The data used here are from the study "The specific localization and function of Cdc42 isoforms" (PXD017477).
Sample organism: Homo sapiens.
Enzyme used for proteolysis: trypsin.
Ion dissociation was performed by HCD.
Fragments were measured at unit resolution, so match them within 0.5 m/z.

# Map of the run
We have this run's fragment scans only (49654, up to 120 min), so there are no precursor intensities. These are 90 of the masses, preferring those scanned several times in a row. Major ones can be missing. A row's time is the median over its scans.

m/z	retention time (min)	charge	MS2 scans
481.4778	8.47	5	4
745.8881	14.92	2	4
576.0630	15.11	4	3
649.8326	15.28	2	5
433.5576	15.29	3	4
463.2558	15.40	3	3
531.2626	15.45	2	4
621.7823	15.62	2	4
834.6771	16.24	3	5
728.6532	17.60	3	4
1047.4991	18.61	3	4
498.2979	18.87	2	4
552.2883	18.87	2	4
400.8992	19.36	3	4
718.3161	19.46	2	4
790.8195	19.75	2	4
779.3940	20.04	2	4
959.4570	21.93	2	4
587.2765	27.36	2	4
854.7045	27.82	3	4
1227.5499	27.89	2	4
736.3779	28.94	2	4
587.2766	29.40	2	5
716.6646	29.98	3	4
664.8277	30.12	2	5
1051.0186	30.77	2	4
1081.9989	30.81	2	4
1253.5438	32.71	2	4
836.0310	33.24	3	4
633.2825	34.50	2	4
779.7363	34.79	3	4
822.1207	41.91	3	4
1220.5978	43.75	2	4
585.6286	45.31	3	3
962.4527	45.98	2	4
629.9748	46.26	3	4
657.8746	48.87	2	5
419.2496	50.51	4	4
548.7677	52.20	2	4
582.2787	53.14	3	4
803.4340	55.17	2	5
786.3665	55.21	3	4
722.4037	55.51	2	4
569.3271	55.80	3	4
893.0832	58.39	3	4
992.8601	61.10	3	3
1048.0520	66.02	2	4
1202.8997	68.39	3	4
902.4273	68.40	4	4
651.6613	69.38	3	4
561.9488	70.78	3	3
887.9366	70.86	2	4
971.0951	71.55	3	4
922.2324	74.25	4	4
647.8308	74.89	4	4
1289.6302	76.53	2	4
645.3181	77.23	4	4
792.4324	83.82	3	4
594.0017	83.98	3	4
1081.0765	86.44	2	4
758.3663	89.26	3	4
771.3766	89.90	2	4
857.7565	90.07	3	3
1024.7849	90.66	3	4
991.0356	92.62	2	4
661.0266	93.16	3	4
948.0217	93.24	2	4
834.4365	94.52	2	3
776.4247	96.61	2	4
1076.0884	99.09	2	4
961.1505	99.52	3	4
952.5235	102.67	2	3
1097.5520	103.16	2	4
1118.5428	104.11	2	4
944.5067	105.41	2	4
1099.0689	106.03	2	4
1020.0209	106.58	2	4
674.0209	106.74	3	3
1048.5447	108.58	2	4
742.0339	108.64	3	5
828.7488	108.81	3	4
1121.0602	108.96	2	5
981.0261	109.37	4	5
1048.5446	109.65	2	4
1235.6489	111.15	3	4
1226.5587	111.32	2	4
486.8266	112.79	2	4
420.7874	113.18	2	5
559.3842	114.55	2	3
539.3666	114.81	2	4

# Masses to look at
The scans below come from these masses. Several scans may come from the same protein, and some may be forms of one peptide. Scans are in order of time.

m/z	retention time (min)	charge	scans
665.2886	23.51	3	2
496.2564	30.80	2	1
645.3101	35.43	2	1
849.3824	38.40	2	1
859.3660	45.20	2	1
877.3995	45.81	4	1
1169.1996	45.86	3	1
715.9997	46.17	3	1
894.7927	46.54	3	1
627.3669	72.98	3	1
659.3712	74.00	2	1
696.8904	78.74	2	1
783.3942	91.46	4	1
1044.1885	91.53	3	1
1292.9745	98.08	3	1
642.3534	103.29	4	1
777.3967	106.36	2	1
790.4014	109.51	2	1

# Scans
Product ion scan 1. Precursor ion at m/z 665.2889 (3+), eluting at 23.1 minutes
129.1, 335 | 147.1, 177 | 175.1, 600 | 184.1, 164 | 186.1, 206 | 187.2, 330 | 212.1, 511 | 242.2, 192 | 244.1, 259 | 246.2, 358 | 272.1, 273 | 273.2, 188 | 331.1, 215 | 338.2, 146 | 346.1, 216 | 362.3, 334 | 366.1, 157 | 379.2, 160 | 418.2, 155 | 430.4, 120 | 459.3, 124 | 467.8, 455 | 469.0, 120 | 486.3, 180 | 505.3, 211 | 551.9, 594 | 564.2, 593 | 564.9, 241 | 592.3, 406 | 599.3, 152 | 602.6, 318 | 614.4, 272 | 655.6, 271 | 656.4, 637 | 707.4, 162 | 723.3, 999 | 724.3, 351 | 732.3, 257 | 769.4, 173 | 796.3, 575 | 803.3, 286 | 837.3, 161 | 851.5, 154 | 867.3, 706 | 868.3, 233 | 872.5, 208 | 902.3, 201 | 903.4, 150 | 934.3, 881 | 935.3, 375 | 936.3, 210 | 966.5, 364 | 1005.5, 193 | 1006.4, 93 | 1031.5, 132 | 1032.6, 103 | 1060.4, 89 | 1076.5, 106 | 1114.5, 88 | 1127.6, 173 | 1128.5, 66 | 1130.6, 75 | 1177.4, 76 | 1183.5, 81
Putative IDs:
  DSGAASEQATAAPNPCSSSSR (probable)
Protein: Lipase maturation factor 2 (LMF2, Q9BU23)
Peak annotations:
m/z 723.3: y7+
m/z 362.3: y7++
m/z 837.3: y8+
m/z 934.3: y9+
m/z 467.8: y9++
m/z 1005.5: y10+
m/z 1076.5: y11+
m/z 1177.4: y12+
m/z 331.1: b4+
m/z 1060.4: b12+
m/z 867.3: b19++
m/z 244.1: y2-H2O+
m/z 418.2: y4-H2O+
m/z 505.3: y5-H2O+
m/z 486.3: b11-H2O++
m/z 175.1: y1+ or a2+
m/z 724.3: y7+ isotope
m/z 935.3: y9+ isotope
m/z 1006.4: y10+ isotope

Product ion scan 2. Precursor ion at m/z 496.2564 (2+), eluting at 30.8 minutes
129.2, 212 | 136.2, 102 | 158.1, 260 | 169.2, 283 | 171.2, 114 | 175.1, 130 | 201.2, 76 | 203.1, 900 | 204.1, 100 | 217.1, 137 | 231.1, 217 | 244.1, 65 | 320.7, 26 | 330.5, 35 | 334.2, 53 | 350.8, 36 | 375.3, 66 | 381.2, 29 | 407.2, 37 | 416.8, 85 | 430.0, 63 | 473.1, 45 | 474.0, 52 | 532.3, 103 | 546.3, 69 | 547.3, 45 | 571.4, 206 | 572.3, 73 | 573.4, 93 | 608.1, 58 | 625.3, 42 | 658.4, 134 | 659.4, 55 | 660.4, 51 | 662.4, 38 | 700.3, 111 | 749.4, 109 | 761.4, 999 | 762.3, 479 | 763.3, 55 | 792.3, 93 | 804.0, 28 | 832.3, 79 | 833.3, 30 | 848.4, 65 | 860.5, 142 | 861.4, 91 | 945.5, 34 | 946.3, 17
Putative IDs:
  MVCSPVTVR (probable)
Protein: Nuclear envelope pore membrane protein POM 121C (POM121C, A8CG34) (or a close relative)
Peak annotations:
m/z 175.1: y1+
m/z 375.3: y3+
m/z 571.4: y5+
m/z 658.4: y6+
m/z 761.4: y7+
m/z 381.2: y7++
m/z 860.5: y8+
m/z 231.1: b2+
m/z 334.2: b3+
m/z 158.1: y1-NH3+
m/z 320.7: y6-H2O++
m/z 700.3: b7-H2O+
m/z 203.1: a2+
m/z 572.3: y5+ isotope
m/z 659.4: y6+ isotope
m/z 762.3: y7+ isotope
m/z 861.4: y8+ isotope

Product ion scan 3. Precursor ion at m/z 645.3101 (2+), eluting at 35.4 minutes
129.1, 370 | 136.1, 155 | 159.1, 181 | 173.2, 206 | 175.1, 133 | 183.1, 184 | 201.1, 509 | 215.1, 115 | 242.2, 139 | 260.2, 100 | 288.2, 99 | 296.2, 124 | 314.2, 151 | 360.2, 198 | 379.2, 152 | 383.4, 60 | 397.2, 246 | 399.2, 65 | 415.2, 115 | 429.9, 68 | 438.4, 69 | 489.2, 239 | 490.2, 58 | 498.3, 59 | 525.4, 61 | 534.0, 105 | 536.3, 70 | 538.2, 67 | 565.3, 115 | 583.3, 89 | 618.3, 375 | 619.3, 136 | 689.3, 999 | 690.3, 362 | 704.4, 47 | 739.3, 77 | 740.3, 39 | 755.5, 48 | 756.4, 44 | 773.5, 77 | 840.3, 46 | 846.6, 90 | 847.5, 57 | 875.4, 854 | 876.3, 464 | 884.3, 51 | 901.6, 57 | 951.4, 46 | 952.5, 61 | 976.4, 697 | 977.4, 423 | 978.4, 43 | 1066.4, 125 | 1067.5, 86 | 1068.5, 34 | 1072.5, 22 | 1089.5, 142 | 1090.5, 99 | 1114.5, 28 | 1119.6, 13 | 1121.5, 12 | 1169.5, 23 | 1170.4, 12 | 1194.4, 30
Putative IDs:
  EALTWAEEGQR (secure)
Protein: Puratrophin-1 (PLEKHG4, Q58EX7)
Peak annotations:
m/z 175.1: y1+
m/z 360.2: y3+
m/z 489.2: y4+
m/z 618.3: y5+
m/z 689.3: y6+
m/z 875.4: y7+
m/z 438.4: y7++
m/z 976.4: y8+
m/z 1089.5: y9+
m/z 201.1: b2+
m/z 314.2: b3+
m/z 415.2: b4+
m/z 1072.5: y9-NH3+
m/z 536.3: y9-H2O++
m/z 183.1: b2-H2O+
m/z 296.2: b3-H2O+
m/z 397.2: b4-H2O+
m/z 583.3: b5-H2O+
m/z 173.2: a2+
m/z 159.1: immonium W
m/z 490.2: y4+ isotope
m/z 619.3: y5+ isotope
m/z 690.3: y6+ isotope
m/z 876.3: y7+ isotope
m/z 977.4: y8+ isotope
m/z 1090.5: y9+ isotope

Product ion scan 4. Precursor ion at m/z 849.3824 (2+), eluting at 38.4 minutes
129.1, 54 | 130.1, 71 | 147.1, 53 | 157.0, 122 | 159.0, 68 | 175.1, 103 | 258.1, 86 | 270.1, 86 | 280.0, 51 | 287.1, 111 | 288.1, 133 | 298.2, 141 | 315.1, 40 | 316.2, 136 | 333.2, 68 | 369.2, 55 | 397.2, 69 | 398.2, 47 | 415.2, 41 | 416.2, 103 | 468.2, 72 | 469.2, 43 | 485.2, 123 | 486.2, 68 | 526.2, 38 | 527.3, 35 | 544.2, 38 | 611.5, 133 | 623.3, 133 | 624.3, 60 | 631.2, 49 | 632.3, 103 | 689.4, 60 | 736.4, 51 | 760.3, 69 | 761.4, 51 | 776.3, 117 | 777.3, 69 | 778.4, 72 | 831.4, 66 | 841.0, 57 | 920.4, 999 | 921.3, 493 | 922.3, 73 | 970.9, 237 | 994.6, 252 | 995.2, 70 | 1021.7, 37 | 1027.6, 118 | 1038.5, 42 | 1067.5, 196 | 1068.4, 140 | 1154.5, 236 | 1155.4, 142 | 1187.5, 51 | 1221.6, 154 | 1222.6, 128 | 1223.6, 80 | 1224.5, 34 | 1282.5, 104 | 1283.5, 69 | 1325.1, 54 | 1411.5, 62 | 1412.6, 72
Putative IDs:
  TGQEQSFPSLGSCNSR (probable)
Protein: tRNA (32-2'-O)-methyltransferase regulator THADA (THADA, Q6YHU6)
Peak annotations:
m/z 175.1: y1+
m/z 623.3: y6+
m/z 736.4: y7+
m/z 920.4: y9+
m/z 1067.5: y10+
m/z 1154.5: y11+
m/z 1282.5: y12+
m/z 1411.5: y13+
m/z 159.0: b2+
m/z 287.1: b3+
m/z 416.2: b4+
m/z 544.2: b5+
m/z 631.2: b6+
m/z 778.4: b7+
m/z 157.0: y1-H2O+
m/z 270.1: b3-NH3+
m/z 526.2: b5-H2O+
m/z 760.3: b7-H2O+
m/z 624.3: y6+ isotope
m/z 921.3: y9+ isotope
m/z 1068.4: y10+ isotope
m/z 1155.4: y11+ isotope
m/z 1283.5: y12+ isotope

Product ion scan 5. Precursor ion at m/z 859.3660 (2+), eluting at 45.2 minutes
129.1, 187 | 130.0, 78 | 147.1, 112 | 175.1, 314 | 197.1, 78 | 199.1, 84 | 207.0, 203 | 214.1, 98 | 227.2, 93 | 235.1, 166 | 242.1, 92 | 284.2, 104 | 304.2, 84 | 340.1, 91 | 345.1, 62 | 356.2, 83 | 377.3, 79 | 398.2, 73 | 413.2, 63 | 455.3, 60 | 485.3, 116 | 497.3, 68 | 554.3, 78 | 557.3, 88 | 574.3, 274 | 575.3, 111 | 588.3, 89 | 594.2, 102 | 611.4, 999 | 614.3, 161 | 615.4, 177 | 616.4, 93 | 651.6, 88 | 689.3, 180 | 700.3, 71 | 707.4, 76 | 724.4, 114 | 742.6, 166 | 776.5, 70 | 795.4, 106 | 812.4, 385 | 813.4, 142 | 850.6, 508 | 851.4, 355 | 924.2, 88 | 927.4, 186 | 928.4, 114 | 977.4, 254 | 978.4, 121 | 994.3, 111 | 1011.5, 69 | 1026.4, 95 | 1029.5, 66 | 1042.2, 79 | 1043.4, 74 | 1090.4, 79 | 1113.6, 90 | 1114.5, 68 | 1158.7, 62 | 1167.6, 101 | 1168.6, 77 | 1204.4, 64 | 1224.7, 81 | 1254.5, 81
Putative IDs:
  SFFDNISCDDNRER (probable)
Protein: Protein LSM14 homolog A (LSM14A, Q8ND56)
Peak annotations:
m/z 175.1: y1+
m/z 304.2: y2+
m/z 574.3: y4+
m/z 689.3: y5+
m/z 994.3: y8+
m/z 554.3: y9++
m/z 742.6: y12++
m/z 235.1: b2+
m/z 497.3: b4+
m/z 724.4: b6+
m/z 1029.5: b9+
m/z 557.3: y4-NH3+
m/z 977.4: y8-NH3+
m/z 1090.4: y9-NH3+
m/z 1204.4: y10-NH3+
m/z 594.2: b5-NH3+
m/z 707.4: b6-NH3+
m/z 1011.5: b9-H2O+
m/z 207.0: a2+
m/z 611.4: y10++ or b5+
m/z 850.6: precursor-H2O++
m/z 575.3: y4+ isotope
m/z 978.4: y8-NH3+ isotope

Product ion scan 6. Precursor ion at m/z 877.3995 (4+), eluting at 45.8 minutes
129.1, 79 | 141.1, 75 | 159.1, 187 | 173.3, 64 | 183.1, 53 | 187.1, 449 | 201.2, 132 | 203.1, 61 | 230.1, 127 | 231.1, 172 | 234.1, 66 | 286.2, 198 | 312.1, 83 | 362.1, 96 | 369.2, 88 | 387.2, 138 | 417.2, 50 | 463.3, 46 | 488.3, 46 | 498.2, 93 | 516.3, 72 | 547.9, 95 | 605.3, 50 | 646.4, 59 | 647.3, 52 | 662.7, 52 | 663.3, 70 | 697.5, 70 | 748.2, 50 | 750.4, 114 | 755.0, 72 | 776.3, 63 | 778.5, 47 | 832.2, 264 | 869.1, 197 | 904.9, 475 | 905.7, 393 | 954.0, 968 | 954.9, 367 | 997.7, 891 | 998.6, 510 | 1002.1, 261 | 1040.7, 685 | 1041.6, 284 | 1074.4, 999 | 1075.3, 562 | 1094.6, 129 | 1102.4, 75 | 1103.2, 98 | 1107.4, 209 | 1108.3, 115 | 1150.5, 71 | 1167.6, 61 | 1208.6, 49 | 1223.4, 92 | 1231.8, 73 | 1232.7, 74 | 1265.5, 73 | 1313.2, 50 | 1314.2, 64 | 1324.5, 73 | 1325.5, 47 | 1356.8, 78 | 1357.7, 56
Putative IDs:
  GEVTEMFSYEESNPKDPAAVTESKEGTEASASK at M+1 (favoured)
  GEVTEMFSYEESN(deam)PKDPAAVTESKEGTEASASK (outside chance)
A deamidated peptide is hard to tell from a heavier isotope of the unmodified one.
Protein: Signal peptide peptidase (HM13, Q8TCT9)
Peak annotations for the first candidate:
m/z 234.1: y2+
m/z 463.3: y5+
m/z 750.4: y8+
m/z 1094.6: y11+
m/z 547.9: y11++
m/z 1324.5: y13+
m/z 832.2: y17++
m/z 1002.1: y20++
m/z 1231.8: y24++
m/z 1313.2: y25++
m/z 1356.8: y26++
m/z 904.9: y26+++
m/z 1040.7: y29+++
m/z 1074.4: y30+++
m/z 1107.4: y31+++
m/z 187.1: b2+
m/z 286.2: b3+
m/z 387.2: b4+
m/z 516.3: b5+
m/z 647.3: b6+
m/z 1314.2: b24++
m/z 129.1: y1-H2O+
m/z 369.2: b4-H2O+
m/z 498.2: b5-H2O+
m/z 776.3: b7-H2O+
m/z 159.1: a2+
m/z 488.3: a5+
m/z 997.7: y28+++ or b18-H2O++
m/z 1223.4: y12+ or y24-NH3++
m/z 1325.5: y13+ isotope

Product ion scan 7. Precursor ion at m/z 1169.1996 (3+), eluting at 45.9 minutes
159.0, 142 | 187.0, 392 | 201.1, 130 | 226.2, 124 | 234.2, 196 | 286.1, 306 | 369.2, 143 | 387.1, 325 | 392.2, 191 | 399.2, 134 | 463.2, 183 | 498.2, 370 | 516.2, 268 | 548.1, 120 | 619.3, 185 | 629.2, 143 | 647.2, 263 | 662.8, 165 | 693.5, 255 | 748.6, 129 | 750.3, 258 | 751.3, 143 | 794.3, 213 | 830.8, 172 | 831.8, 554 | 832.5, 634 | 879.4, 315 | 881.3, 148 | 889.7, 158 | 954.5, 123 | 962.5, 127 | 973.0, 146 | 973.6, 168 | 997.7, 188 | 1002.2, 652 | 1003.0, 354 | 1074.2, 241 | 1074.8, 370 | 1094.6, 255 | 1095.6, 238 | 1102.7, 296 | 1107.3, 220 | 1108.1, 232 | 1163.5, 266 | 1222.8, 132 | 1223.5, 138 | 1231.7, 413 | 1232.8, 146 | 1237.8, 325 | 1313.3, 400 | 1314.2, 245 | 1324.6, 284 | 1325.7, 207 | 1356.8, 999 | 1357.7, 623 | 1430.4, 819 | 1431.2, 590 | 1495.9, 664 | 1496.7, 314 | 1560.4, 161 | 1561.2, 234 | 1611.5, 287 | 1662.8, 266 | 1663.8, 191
Putative IDs:
  GEVTEMFSYEESNPKDPAAVTESKEGTEASASK (secure)
Protein: Signal peptide peptidase (HM13, Q8TCT9)
Peak annotations:
m/z 234.2: y2+
m/z 392.2: y4+
m/z 463.2: y5+
m/z 750.3: y8+
m/z 879.4: y9+
m/z 1094.6: y11+
m/z 1223.5: y12+
m/z 1324.6: y13+
m/z 1662.8: y17+
m/z 831.8: y17++
m/z 889.7: y18++
m/z 1002.2: y20++
m/z 1102.7: y22++
m/z 1231.7: y24++
m/z 1313.3: y25++
m/z 1356.8: y26++
m/z 1430.4: y27++
m/z 1495.9: y28++
m/z 1560.4: y29++
m/z 1074.2: y30+++
m/z 1107.3: y31+++
m/z 187.0: b2+
m/z 286.1: b3+
m/z 387.1: b4+
m/z 516.2: b5+
m/z 647.2: b6+
m/z 794.3: b7+
m/z 881.3: b8+
m/z 369.2: b4-H2O+
m/z 498.2: b5-H2O+
m/z 629.2: b6-H2O+
m/z 159.0: a2+
m/z 997.7: y28+++ or b18-H2O++
m/z 1163.5: precursor-H2O+++
m/z 751.3: y8+ isotope
m/z 1325.7: y13+ isotope
m/z 1663.8: y17+ isotope

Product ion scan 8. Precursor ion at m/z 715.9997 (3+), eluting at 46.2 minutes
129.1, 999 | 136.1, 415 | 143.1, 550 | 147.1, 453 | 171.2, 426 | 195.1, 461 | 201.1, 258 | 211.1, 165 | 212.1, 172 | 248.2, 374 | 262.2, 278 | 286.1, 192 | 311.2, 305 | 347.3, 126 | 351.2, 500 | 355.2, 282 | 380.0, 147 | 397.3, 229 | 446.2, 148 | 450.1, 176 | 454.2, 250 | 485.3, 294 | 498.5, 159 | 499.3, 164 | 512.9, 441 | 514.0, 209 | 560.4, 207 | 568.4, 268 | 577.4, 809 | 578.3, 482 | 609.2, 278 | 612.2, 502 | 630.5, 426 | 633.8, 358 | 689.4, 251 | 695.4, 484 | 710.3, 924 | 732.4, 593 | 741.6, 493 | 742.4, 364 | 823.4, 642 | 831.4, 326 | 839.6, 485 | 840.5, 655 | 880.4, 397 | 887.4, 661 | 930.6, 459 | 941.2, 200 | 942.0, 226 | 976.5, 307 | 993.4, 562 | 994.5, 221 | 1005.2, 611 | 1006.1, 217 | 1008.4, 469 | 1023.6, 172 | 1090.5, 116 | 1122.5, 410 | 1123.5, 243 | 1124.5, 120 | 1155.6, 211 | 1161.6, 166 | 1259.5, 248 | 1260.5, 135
Putative IDs:
  HGTNSDFQHELTDITVCTK (probable)
Protein: tRNA (32-2'-O)-methyltransferase regulator THADA (THADA, Q6YHU6)
Peak annotations:
m/z 147.1: y1+
m/z 248.2: y2+
m/z 351.2: y3+
m/z 450.1: y4+
m/z 880.4: y8+
m/z 993.4: y9+
m/z 1122.5: y10+
m/z 1259.5: y11+
m/z 630.5: y11++
m/z 976.5: y17++
m/z 1005.2: y18++
m/z 195.1: b2+
m/z 612.2: b6+
m/z 887.4: b8+
m/z 512.9: b9++
m/z 577.4: b10++
m/z 633.8: b11++
m/z 129.1: y1-H2O+
m/z 568.4: b10-H2O++
m/z 710.3: precursor-H2O+++
m/z 994.5: y9+ isotope
m/z 1123.5: y10+ isotope
m/z 1260.5: y11+ isotope

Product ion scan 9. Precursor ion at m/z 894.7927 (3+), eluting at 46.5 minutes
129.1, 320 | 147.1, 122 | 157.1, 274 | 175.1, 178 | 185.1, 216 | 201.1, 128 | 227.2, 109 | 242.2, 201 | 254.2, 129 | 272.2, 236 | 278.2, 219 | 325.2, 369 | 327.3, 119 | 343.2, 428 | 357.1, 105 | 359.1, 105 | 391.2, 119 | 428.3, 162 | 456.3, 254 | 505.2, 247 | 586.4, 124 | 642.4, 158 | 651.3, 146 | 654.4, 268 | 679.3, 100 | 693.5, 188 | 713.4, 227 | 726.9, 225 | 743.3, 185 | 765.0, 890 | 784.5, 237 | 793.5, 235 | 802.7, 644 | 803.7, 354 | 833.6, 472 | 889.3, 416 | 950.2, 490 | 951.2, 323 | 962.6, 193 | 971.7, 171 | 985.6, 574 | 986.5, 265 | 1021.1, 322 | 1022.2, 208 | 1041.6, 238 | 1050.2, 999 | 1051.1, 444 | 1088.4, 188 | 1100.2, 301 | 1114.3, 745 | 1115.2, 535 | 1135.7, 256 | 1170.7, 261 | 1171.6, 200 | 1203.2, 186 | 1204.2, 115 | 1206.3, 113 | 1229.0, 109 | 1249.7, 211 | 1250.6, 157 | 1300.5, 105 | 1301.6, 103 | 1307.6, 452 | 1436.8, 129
Putative IDs:
  ALSALKEAPETGEERDLMVHNIMK (secure)
Protein: Nucleolar protein 9 (NOP9, Q86U38)
Peak annotations:
m/z 147.1: y1+
m/z 278.2: y2+
m/z 391.2: y3+
m/z 505.2: y4+
m/z 642.4: y5+
m/z 693.5: y11++
m/z 950.2: y16++
m/z 1050.2: y18++
m/z 1114.3: y19++
m/z 743.3: y19+++
m/z 1170.7: y20++
m/z 1206.3: y21++
m/z 1249.7: y22++
m/z 833.6: y22+++
m/z 185.1: b2+
m/z 272.2: b3+
m/z 343.2: b4+
m/z 456.3: b5+
m/z 713.4: b7+
m/z 357.1: b7++
m/z 784.5: b8+
m/z 971.7: b18++
m/z 1021.1: b19++
m/z 726.9: b20+++
m/z 765.0: b21+++
m/z 1203.2: b22++
m/z 802.7: b22+++
m/z 129.1: y1-H2O+
m/z 254.2: b3-H2O+
m/z 325.2: b4-H2O+
m/z 962.6: b18-H2O++
m/z 157.1: a2+
m/z 985.6: y8+ or y17++

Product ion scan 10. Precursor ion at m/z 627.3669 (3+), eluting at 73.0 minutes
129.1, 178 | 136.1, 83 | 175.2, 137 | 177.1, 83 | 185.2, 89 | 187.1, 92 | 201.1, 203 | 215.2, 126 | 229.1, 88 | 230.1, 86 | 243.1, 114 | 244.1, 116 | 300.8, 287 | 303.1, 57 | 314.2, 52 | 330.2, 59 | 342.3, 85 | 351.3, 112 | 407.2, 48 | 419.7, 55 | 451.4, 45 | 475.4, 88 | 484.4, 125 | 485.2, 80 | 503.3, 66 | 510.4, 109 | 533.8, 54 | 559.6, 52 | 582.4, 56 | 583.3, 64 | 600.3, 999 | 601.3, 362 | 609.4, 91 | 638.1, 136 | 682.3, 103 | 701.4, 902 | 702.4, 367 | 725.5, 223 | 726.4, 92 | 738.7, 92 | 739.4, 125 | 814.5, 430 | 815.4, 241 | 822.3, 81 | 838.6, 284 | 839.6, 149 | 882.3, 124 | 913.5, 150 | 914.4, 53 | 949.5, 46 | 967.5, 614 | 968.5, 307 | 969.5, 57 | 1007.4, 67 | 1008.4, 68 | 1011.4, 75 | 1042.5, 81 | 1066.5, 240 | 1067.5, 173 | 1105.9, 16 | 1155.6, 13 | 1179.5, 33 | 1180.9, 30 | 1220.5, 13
Putative IDs: unknown

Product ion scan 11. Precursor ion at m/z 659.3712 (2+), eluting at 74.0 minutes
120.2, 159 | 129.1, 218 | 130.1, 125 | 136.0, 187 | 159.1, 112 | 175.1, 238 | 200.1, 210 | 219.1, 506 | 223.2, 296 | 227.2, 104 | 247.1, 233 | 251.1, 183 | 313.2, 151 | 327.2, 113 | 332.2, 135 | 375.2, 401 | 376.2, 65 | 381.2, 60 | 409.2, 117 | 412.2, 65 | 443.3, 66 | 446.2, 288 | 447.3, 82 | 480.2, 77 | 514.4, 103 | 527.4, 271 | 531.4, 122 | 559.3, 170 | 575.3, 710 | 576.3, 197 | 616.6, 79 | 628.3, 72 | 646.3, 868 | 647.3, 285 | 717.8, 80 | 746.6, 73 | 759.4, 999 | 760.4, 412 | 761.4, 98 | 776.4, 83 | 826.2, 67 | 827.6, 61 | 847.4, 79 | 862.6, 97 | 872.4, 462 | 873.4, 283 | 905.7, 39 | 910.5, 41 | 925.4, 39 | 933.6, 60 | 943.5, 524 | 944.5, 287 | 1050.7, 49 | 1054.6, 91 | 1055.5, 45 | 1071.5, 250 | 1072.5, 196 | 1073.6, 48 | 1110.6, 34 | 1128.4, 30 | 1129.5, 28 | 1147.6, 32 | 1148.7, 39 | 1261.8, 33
Putative IDs:
  FVQALLAPCSLR (probable)
Protein: Lipase maturation factor 2 (LMF2, Q9BU23)
Peak annotations:
m/z 175.1: y1+
m/z 575.3: y5+
m/z 646.3: y6+
m/z 759.4: y7+
m/z 872.4: y8+
m/z 943.5: y9+
m/z 1071.5: y10+
m/z 247.1: b2+
m/z 446.2: b4+
m/z 559.3: b5+
m/z 628.3: y6-H2O+
m/z 1054.6: y10-NH3+
m/z 527.4: y10-H2O++
m/z 219.1: a2+
m/z 531.4: a5+
m/z 375.2: y3+ or b3+
m/z 447.3: b4+ isotope
m/z 576.3: y5+ isotope
m/z 647.3: y6+ isotope
m/z 760.4: y7+ isotope
m/z 873.4: y8+ isotope
m/z 944.5: y9+ isotope
m/z 1055.5: y10-NH3+ isotope
m/z 1072.5: y10+ isotope

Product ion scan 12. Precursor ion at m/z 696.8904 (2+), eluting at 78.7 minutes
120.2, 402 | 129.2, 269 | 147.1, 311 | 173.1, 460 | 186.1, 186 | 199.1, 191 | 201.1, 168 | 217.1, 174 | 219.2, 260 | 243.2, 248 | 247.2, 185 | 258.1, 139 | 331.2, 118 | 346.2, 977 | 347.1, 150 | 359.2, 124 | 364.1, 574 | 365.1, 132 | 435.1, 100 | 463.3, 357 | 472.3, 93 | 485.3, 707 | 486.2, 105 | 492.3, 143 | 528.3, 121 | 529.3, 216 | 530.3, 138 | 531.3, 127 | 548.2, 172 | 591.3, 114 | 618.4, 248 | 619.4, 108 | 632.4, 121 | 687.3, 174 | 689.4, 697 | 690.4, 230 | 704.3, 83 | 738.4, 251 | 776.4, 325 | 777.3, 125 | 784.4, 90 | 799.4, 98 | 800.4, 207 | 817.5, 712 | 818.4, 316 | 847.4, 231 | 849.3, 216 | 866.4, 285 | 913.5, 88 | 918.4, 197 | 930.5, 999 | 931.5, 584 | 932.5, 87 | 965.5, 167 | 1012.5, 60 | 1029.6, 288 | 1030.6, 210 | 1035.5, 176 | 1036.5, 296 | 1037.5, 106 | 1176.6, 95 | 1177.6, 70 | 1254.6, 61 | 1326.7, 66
Putative IDs:
  DTFVLQASSLAIK (secure)
Protein: Puratrophin-1 (PLEKHG4, Q58EX7)
Peak annotations:
m/z 147.1: y1+
m/z 331.2: y3+
m/z 618.4: y6+
m/z 689.4: y7+
m/z 817.5: y8+
m/z 930.5: y9+
m/z 1029.6: y10+
m/z 1176.6: y11+
m/z 217.1: b2+
m/z 364.1: b3+
m/z 463.3: b4+
m/z 704.3: b6+
m/z 243.2: y2-NH3+
m/z 799.4: y8-H2O+
m/z 913.5: y9-NH3+
m/z 1012.5: y10-NH3+
m/z 199.1: b2-H2O+
m/z 346.2: b3-H2O+
m/z 687.3: b6-NH3+
m/z 548.2: a5+
m/z 120.2: immonium F
m/z 365.1: b3+ isotope
m/z 619.4: y6+ isotope
m/z 690.4: y7+ isotope
m/z 818.4: y8+ isotope
m/z 931.5: y9+ isotope
m/z 1030.6: y10+ isotope
m/z 1177.6: y11+ isotope

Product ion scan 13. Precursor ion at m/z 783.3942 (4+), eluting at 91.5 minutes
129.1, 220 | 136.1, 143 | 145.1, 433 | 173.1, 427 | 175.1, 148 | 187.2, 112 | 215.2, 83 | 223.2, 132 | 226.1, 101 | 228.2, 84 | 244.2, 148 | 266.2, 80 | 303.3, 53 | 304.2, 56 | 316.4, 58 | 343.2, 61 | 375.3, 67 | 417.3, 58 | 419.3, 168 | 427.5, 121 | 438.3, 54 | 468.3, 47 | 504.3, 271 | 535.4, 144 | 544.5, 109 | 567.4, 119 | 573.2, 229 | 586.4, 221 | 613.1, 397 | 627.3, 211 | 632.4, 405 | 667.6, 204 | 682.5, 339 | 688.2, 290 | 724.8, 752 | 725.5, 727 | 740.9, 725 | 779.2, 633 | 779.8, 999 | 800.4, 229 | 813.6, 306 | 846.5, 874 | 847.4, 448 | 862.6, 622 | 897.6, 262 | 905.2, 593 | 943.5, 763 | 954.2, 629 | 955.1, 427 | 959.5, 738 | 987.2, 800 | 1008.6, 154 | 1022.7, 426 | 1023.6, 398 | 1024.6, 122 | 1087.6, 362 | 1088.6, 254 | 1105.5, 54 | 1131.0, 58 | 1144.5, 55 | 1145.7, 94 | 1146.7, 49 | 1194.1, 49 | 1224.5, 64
Putative IDs:
  TAMDKADELYDRVDGLLHQLTLQSNQR (secure)
Protein: Puratrophin-1 (PLEKHG4, Q58EX7)
Peak annotations:
m/z 175.1: y1+
m/z 303.3: y2+
m/z 417.3: y3+
m/z 504.3: y4+
m/z 632.4: y5+
m/z 846.5: y7+
m/z 959.5: y8+
m/z 1087.6: y9+
m/z 544.5: y9++
m/z 613.1: y10++
m/z 800.4: y20+++
m/z 987.2: y25+++
m/z 173.1: b2+
m/z 304.2: b3+
m/z 419.3: b4+
m/z 627.3: b11++
m/z 897.6: b16++
m/z 954.2: b17++
m/z 1022.7: b18++
m/z 724.8: b19+++
m/z 145.1: a2+
m/z 943.5: y24+++ or b25+++
m/z 779.2: precursor-H2O++++
m/z 136.1: immonium Y
m/z 847.4: y7+ isotope
m/z 1088.6: y9+ isotope

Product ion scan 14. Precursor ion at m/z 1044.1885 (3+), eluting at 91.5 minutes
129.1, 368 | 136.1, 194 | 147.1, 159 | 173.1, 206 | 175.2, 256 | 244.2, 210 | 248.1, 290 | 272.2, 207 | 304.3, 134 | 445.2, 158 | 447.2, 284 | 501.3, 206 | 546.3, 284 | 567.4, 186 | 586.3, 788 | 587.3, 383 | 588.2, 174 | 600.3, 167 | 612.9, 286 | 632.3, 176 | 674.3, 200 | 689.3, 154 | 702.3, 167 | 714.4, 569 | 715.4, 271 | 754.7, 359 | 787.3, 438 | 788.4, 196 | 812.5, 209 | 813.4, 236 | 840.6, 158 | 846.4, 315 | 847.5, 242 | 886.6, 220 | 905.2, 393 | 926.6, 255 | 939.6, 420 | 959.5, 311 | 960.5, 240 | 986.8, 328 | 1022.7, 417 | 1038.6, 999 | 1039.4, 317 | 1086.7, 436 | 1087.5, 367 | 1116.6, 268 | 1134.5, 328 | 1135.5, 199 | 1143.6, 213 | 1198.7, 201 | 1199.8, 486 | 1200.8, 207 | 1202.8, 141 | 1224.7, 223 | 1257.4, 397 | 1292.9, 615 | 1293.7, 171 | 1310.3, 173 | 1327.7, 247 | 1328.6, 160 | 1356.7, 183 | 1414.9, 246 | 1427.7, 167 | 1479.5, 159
Same neutral mass as scan 13, in a different charge state and at about the same time. The peaks in common include scan 13's b3+, b18++, y1+, y5+, y7+, y8+, y10++ and y25+++.
Putative IDs:
  TAMDKADELYDRVDGLLHQLTLQSNQR (secure)
Protein: Puratrophin-1 (PLEKHG4, Q58EX7)
Peak annotations:
m/z 175.2: y1+
m/z 632.3: y5+
m/z 846.4: y7+
m/z 959.5: y8+
m/z 1224.7: y10+
m/z 612.9: y10++
m/z 939.6: y16++
m/z 1199.8: y20++
m/z 1257.4: y21++
m/z 1292.9: y22++
m/z 1356.7: y23++
m/z 905.2: y23+++
m/z 986.8: y25+++
m/z 173.1: b2+
m/z 304.3: b3+
m/z 1022.7: b18++
m/z 1086.7: b19++
m/z 1414.9: b25++
m/z 600.3: b6-H2O+
m/z 754.7: y13++ or b13++
m/z 1038.6: precursor-H2O+++
m/z 136.1: immonium Y
m/z 960.5: y8+ isotope

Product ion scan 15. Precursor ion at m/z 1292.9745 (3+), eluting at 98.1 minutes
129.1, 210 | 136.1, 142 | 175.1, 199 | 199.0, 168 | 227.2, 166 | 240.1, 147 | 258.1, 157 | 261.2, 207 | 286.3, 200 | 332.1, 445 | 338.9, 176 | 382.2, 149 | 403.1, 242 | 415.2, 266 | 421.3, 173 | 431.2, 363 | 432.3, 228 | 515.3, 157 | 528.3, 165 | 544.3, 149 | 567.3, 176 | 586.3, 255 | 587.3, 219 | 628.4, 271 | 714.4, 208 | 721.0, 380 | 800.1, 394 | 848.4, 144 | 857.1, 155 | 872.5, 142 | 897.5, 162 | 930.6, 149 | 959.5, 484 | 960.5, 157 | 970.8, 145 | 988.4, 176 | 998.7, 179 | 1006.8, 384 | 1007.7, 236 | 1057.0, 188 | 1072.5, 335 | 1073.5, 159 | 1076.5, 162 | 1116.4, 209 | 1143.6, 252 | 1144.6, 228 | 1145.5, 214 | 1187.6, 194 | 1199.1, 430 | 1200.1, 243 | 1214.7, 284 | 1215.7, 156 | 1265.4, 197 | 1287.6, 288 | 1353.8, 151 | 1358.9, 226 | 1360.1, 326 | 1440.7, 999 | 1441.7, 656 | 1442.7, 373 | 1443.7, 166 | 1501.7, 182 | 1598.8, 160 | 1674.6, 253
Putative IDs:
  VWELGGCANKEVLDYSTPTTNGTPEAALSEDINLIR (probable)
Protein: Signal recognition particle receptor subunit alpha (SRPRA, P08240)
Peak annotations:
m/z 175.1: y1+
m/z 515.3: y4+
m/z 628.4: y5+
m/z 872.5: y7+
m/z 959.5: y8+
m/z 1072.5: y9+
m/z 1143.6: y10+
m/z 1214.7: y11+
m/z 1440.7: y13+
m/z 721.0: y13++
m/z 1598.8: y15+
m/z 800.1: y15++
m/z 857.1: y16++
m/z 1006.8: y19++
m/z 1057.0: y20++
m/z 286.3: b2+
m/z 415.2: b3+
m/z 528.3: b4+
m/z 1187.6: b11+
m/z 567.3: b5-H2O+
m/z 1358.9: b26-H2O++
m/z 258.1: a2+ or y4++
m/z 136.1: immonium Y
m/z 960.5: y8+ isotope
m/z 1073.5: y9+ isotope
m/z 1144.6: y10+ isotope
m/z 1215.7: y11+ isotope
m/z 1441.7: y13+ isotope

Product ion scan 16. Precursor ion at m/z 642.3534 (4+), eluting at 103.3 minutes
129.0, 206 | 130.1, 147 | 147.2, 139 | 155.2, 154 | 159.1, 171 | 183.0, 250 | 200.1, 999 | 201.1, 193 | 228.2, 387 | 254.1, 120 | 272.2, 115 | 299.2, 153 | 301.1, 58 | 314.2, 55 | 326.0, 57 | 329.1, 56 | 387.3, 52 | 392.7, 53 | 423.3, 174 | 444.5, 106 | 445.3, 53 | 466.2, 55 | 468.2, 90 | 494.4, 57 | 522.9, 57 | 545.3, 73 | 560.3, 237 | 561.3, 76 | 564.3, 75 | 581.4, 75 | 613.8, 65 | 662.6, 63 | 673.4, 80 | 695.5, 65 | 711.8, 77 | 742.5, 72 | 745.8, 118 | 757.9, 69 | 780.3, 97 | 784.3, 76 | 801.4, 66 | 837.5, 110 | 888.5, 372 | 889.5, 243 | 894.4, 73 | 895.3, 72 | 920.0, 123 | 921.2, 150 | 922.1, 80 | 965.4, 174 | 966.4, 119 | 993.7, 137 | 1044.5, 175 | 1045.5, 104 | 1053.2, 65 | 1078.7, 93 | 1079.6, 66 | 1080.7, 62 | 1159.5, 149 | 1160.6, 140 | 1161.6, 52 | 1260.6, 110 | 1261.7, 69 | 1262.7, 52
Putative IDs:
  NLASLLLHCVQLTDGVSQIHYIK at M+1 (probable)
Protein: tRNA (32-2'-O)-methyltransferase regulator THADA (THADA, Q6YHU6)
Peak annotations:
m/z 147.2: y1+
m/z 423.3: y3+
m/z 560.3: y4+
m/z 673.4: y5+
m/z 801.4: y6+
m/z 888.5: y7+
m/z 494.4: y8++
m/z 1044.5: y9+
m/z 522.9: y9++
m/z 1159.5: y10+
m/z 1260.6: y11+
m/z 921.2: y16++
m/z 780.3: y21+++
m/z 228.2: b2+
m/z 299.2: b3+
m/z 965.4: b9+
m/z 129.0: y1-H2O+
m/z 784.3: y6-NH3+
m/z 742.5: y13-H2O++
m/z 200.1: a2+
m/z 561.3: y4+ isotope
m/z 889.5: y7+ isotope
m/z 966.4: b9+ isotope
m/z 1045.5: y9+ isotope
m/z 1261.7: y11+ isotope

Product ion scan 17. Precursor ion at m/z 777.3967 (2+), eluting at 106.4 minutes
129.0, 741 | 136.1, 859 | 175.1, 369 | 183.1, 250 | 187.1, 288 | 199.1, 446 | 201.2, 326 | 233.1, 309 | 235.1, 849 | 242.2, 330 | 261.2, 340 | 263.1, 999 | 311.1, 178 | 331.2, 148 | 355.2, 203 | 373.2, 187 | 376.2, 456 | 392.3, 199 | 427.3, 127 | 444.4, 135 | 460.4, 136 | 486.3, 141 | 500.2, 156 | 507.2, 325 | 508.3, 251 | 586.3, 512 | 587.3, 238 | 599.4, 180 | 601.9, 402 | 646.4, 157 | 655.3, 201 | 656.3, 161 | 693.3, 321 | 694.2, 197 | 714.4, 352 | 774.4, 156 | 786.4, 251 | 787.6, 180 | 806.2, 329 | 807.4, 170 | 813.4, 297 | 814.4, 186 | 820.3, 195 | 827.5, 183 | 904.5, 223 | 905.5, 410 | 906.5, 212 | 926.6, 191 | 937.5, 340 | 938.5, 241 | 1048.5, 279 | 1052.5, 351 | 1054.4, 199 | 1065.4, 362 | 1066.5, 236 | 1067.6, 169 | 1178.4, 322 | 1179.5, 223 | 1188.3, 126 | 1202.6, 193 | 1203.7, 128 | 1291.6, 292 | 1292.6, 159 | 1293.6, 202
Putative IDs:
  YVLIQMLWDNMK (secure)
Protein: C-myc promoter-binding protein (DENND4A, Q7Z401)
Peak annotations:
m/z 392.3: y3+
m/z 507.2: y4+
m/z 693.3: y5+
m/z 806.2: y6+
m/z 937.5: y7+
m/z 1065.4: y8+
m/z 1178.4: y9+
m/z 1291.6: y10+
m/z 646.4: y10++
m/z 263.1: b2+
m/z 376.2: b3+
m/z 129.0: y1-H2O+
m/z 599.4: b5-H2O+
m/z 235.1: a2+
m/z 938.5: y7+ isotope
m/z 1066.5: y8+ isotope
m/z 1179.5: y9+ isotope
m/z 1292.6: y10+ isotope

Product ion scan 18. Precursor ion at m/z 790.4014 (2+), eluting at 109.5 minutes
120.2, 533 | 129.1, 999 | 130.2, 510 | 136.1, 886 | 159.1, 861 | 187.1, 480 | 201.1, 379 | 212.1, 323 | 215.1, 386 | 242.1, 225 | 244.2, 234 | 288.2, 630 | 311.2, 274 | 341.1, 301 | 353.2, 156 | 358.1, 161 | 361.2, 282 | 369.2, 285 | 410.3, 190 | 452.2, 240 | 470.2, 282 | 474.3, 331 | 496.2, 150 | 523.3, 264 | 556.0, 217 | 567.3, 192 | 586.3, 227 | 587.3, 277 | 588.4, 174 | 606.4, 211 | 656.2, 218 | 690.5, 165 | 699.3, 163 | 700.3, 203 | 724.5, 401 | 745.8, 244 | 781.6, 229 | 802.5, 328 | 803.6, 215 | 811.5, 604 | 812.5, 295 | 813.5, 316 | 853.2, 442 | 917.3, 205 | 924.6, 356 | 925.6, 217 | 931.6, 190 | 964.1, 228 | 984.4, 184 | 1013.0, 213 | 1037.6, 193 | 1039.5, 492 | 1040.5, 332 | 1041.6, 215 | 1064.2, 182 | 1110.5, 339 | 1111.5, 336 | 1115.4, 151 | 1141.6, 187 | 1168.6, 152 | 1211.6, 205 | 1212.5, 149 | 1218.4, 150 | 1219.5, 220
Putative IDs:
  (pyro)-QAWTADISHLLWR (secure)
Protein: Puratrophin-1 (PLEKHG4, Q58EX7)
Peak annotations:
m/z 361.2: y2+
m/z 474.3: y3+
m/z 587.3: y4+
m/z 724.5: y5+
m/z 811.5: y6+
m/z 924.6: y7+
m/z 1039.5: y8+
m/z 1110.5: y9+
m/z 556.0: y9++
m/z 1211.6: y10+
m/z 606.4: y10++
m/z 369.2: b3+
m/z 470.2: b4+
m/z 656.2: b6+
m/z 1219.5: b11+
m/z 690.5: y11-H2O++
m/z 452.2: b4-H2O+
m/z 523.3: b5-H2O+
m/z 341.1: a3+
m/z 781.6: precursor-H2O++
m/z 159.1: immonium W
m/z 812.5: y6+ isotope
m/z 925.6: y7+ isotope
m/z 1040.5: y8+ isotope
m/z 1212.5: y10+ isotope

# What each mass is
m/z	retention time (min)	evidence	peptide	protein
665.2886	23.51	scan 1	DSGAASEQATAAPNPCSSSSR	LMF2
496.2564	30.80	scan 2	MVCSPVTVR	POM121C (or a close relative)
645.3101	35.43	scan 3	EALTWAEEGQR	PLEKHG4
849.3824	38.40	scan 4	TGQEQSFPSLGSCNSR	THADA
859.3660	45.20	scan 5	SFFDNISCDDNRER	LSM14A
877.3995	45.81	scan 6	GEVTEMFSYEESNPKDPAAVTESKEGTEASASK at M+1 (uncertain)	HM13
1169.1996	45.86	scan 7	GEVTEMFSYEESNPKDPAAVTESKEGTEASASK	HM13
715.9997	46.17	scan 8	HGTNSDFQHELTDITVCTK	THADA
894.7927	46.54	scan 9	ALSALKEAPETGEERDLMVHNIMK	NOP9
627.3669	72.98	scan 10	not assigned	-
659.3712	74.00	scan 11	FVQALLAPCSLR	LMF2
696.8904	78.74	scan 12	DTFVLQASSLAIK	PLEKHG4
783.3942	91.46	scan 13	TAMDKADELYDRVDGLLHQLTLQSNQR	PLEKHG4
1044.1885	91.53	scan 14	TAMDKADELYDRVDGLLHQLTLQSNQR	PLEKHG4
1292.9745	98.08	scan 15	VWELGGCANKEVLDYSTPTTNGTPEAALSEDINLIR	SRPRA
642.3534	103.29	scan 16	NLASLLLHCVQLTDGVSQIHYIK at M+1	THADA
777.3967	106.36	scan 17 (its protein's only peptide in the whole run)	YVLIQMLWDNMK	DENND4A (rests on one peptide)
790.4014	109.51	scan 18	(pyro)-QAWTADISHLLWR	PLEKHG4

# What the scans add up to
- Scans 1 and 11: 2 peptides of Lipase maturation factor 2 (LMF2, Q9BU23). These scans cover residues 651-662 and 681-701 of its 707 residues.
- Scans 3, 12, 13, 14 and 18: 4 peptides of Puratrophin-1 (PLEKHG4, Q58EX7). These scans cover residues 419-445, 564-574 and 1003-1028 of its 1191 residues.
- Scans 4, 8 and 16: 3 peptides of tRNA (32-2'-O)-methyltransferase regulator THADA (THADA, Q6YHU6). These scans cover residues 34-56, 576-591 and 1422-1440 of its 1953 residues.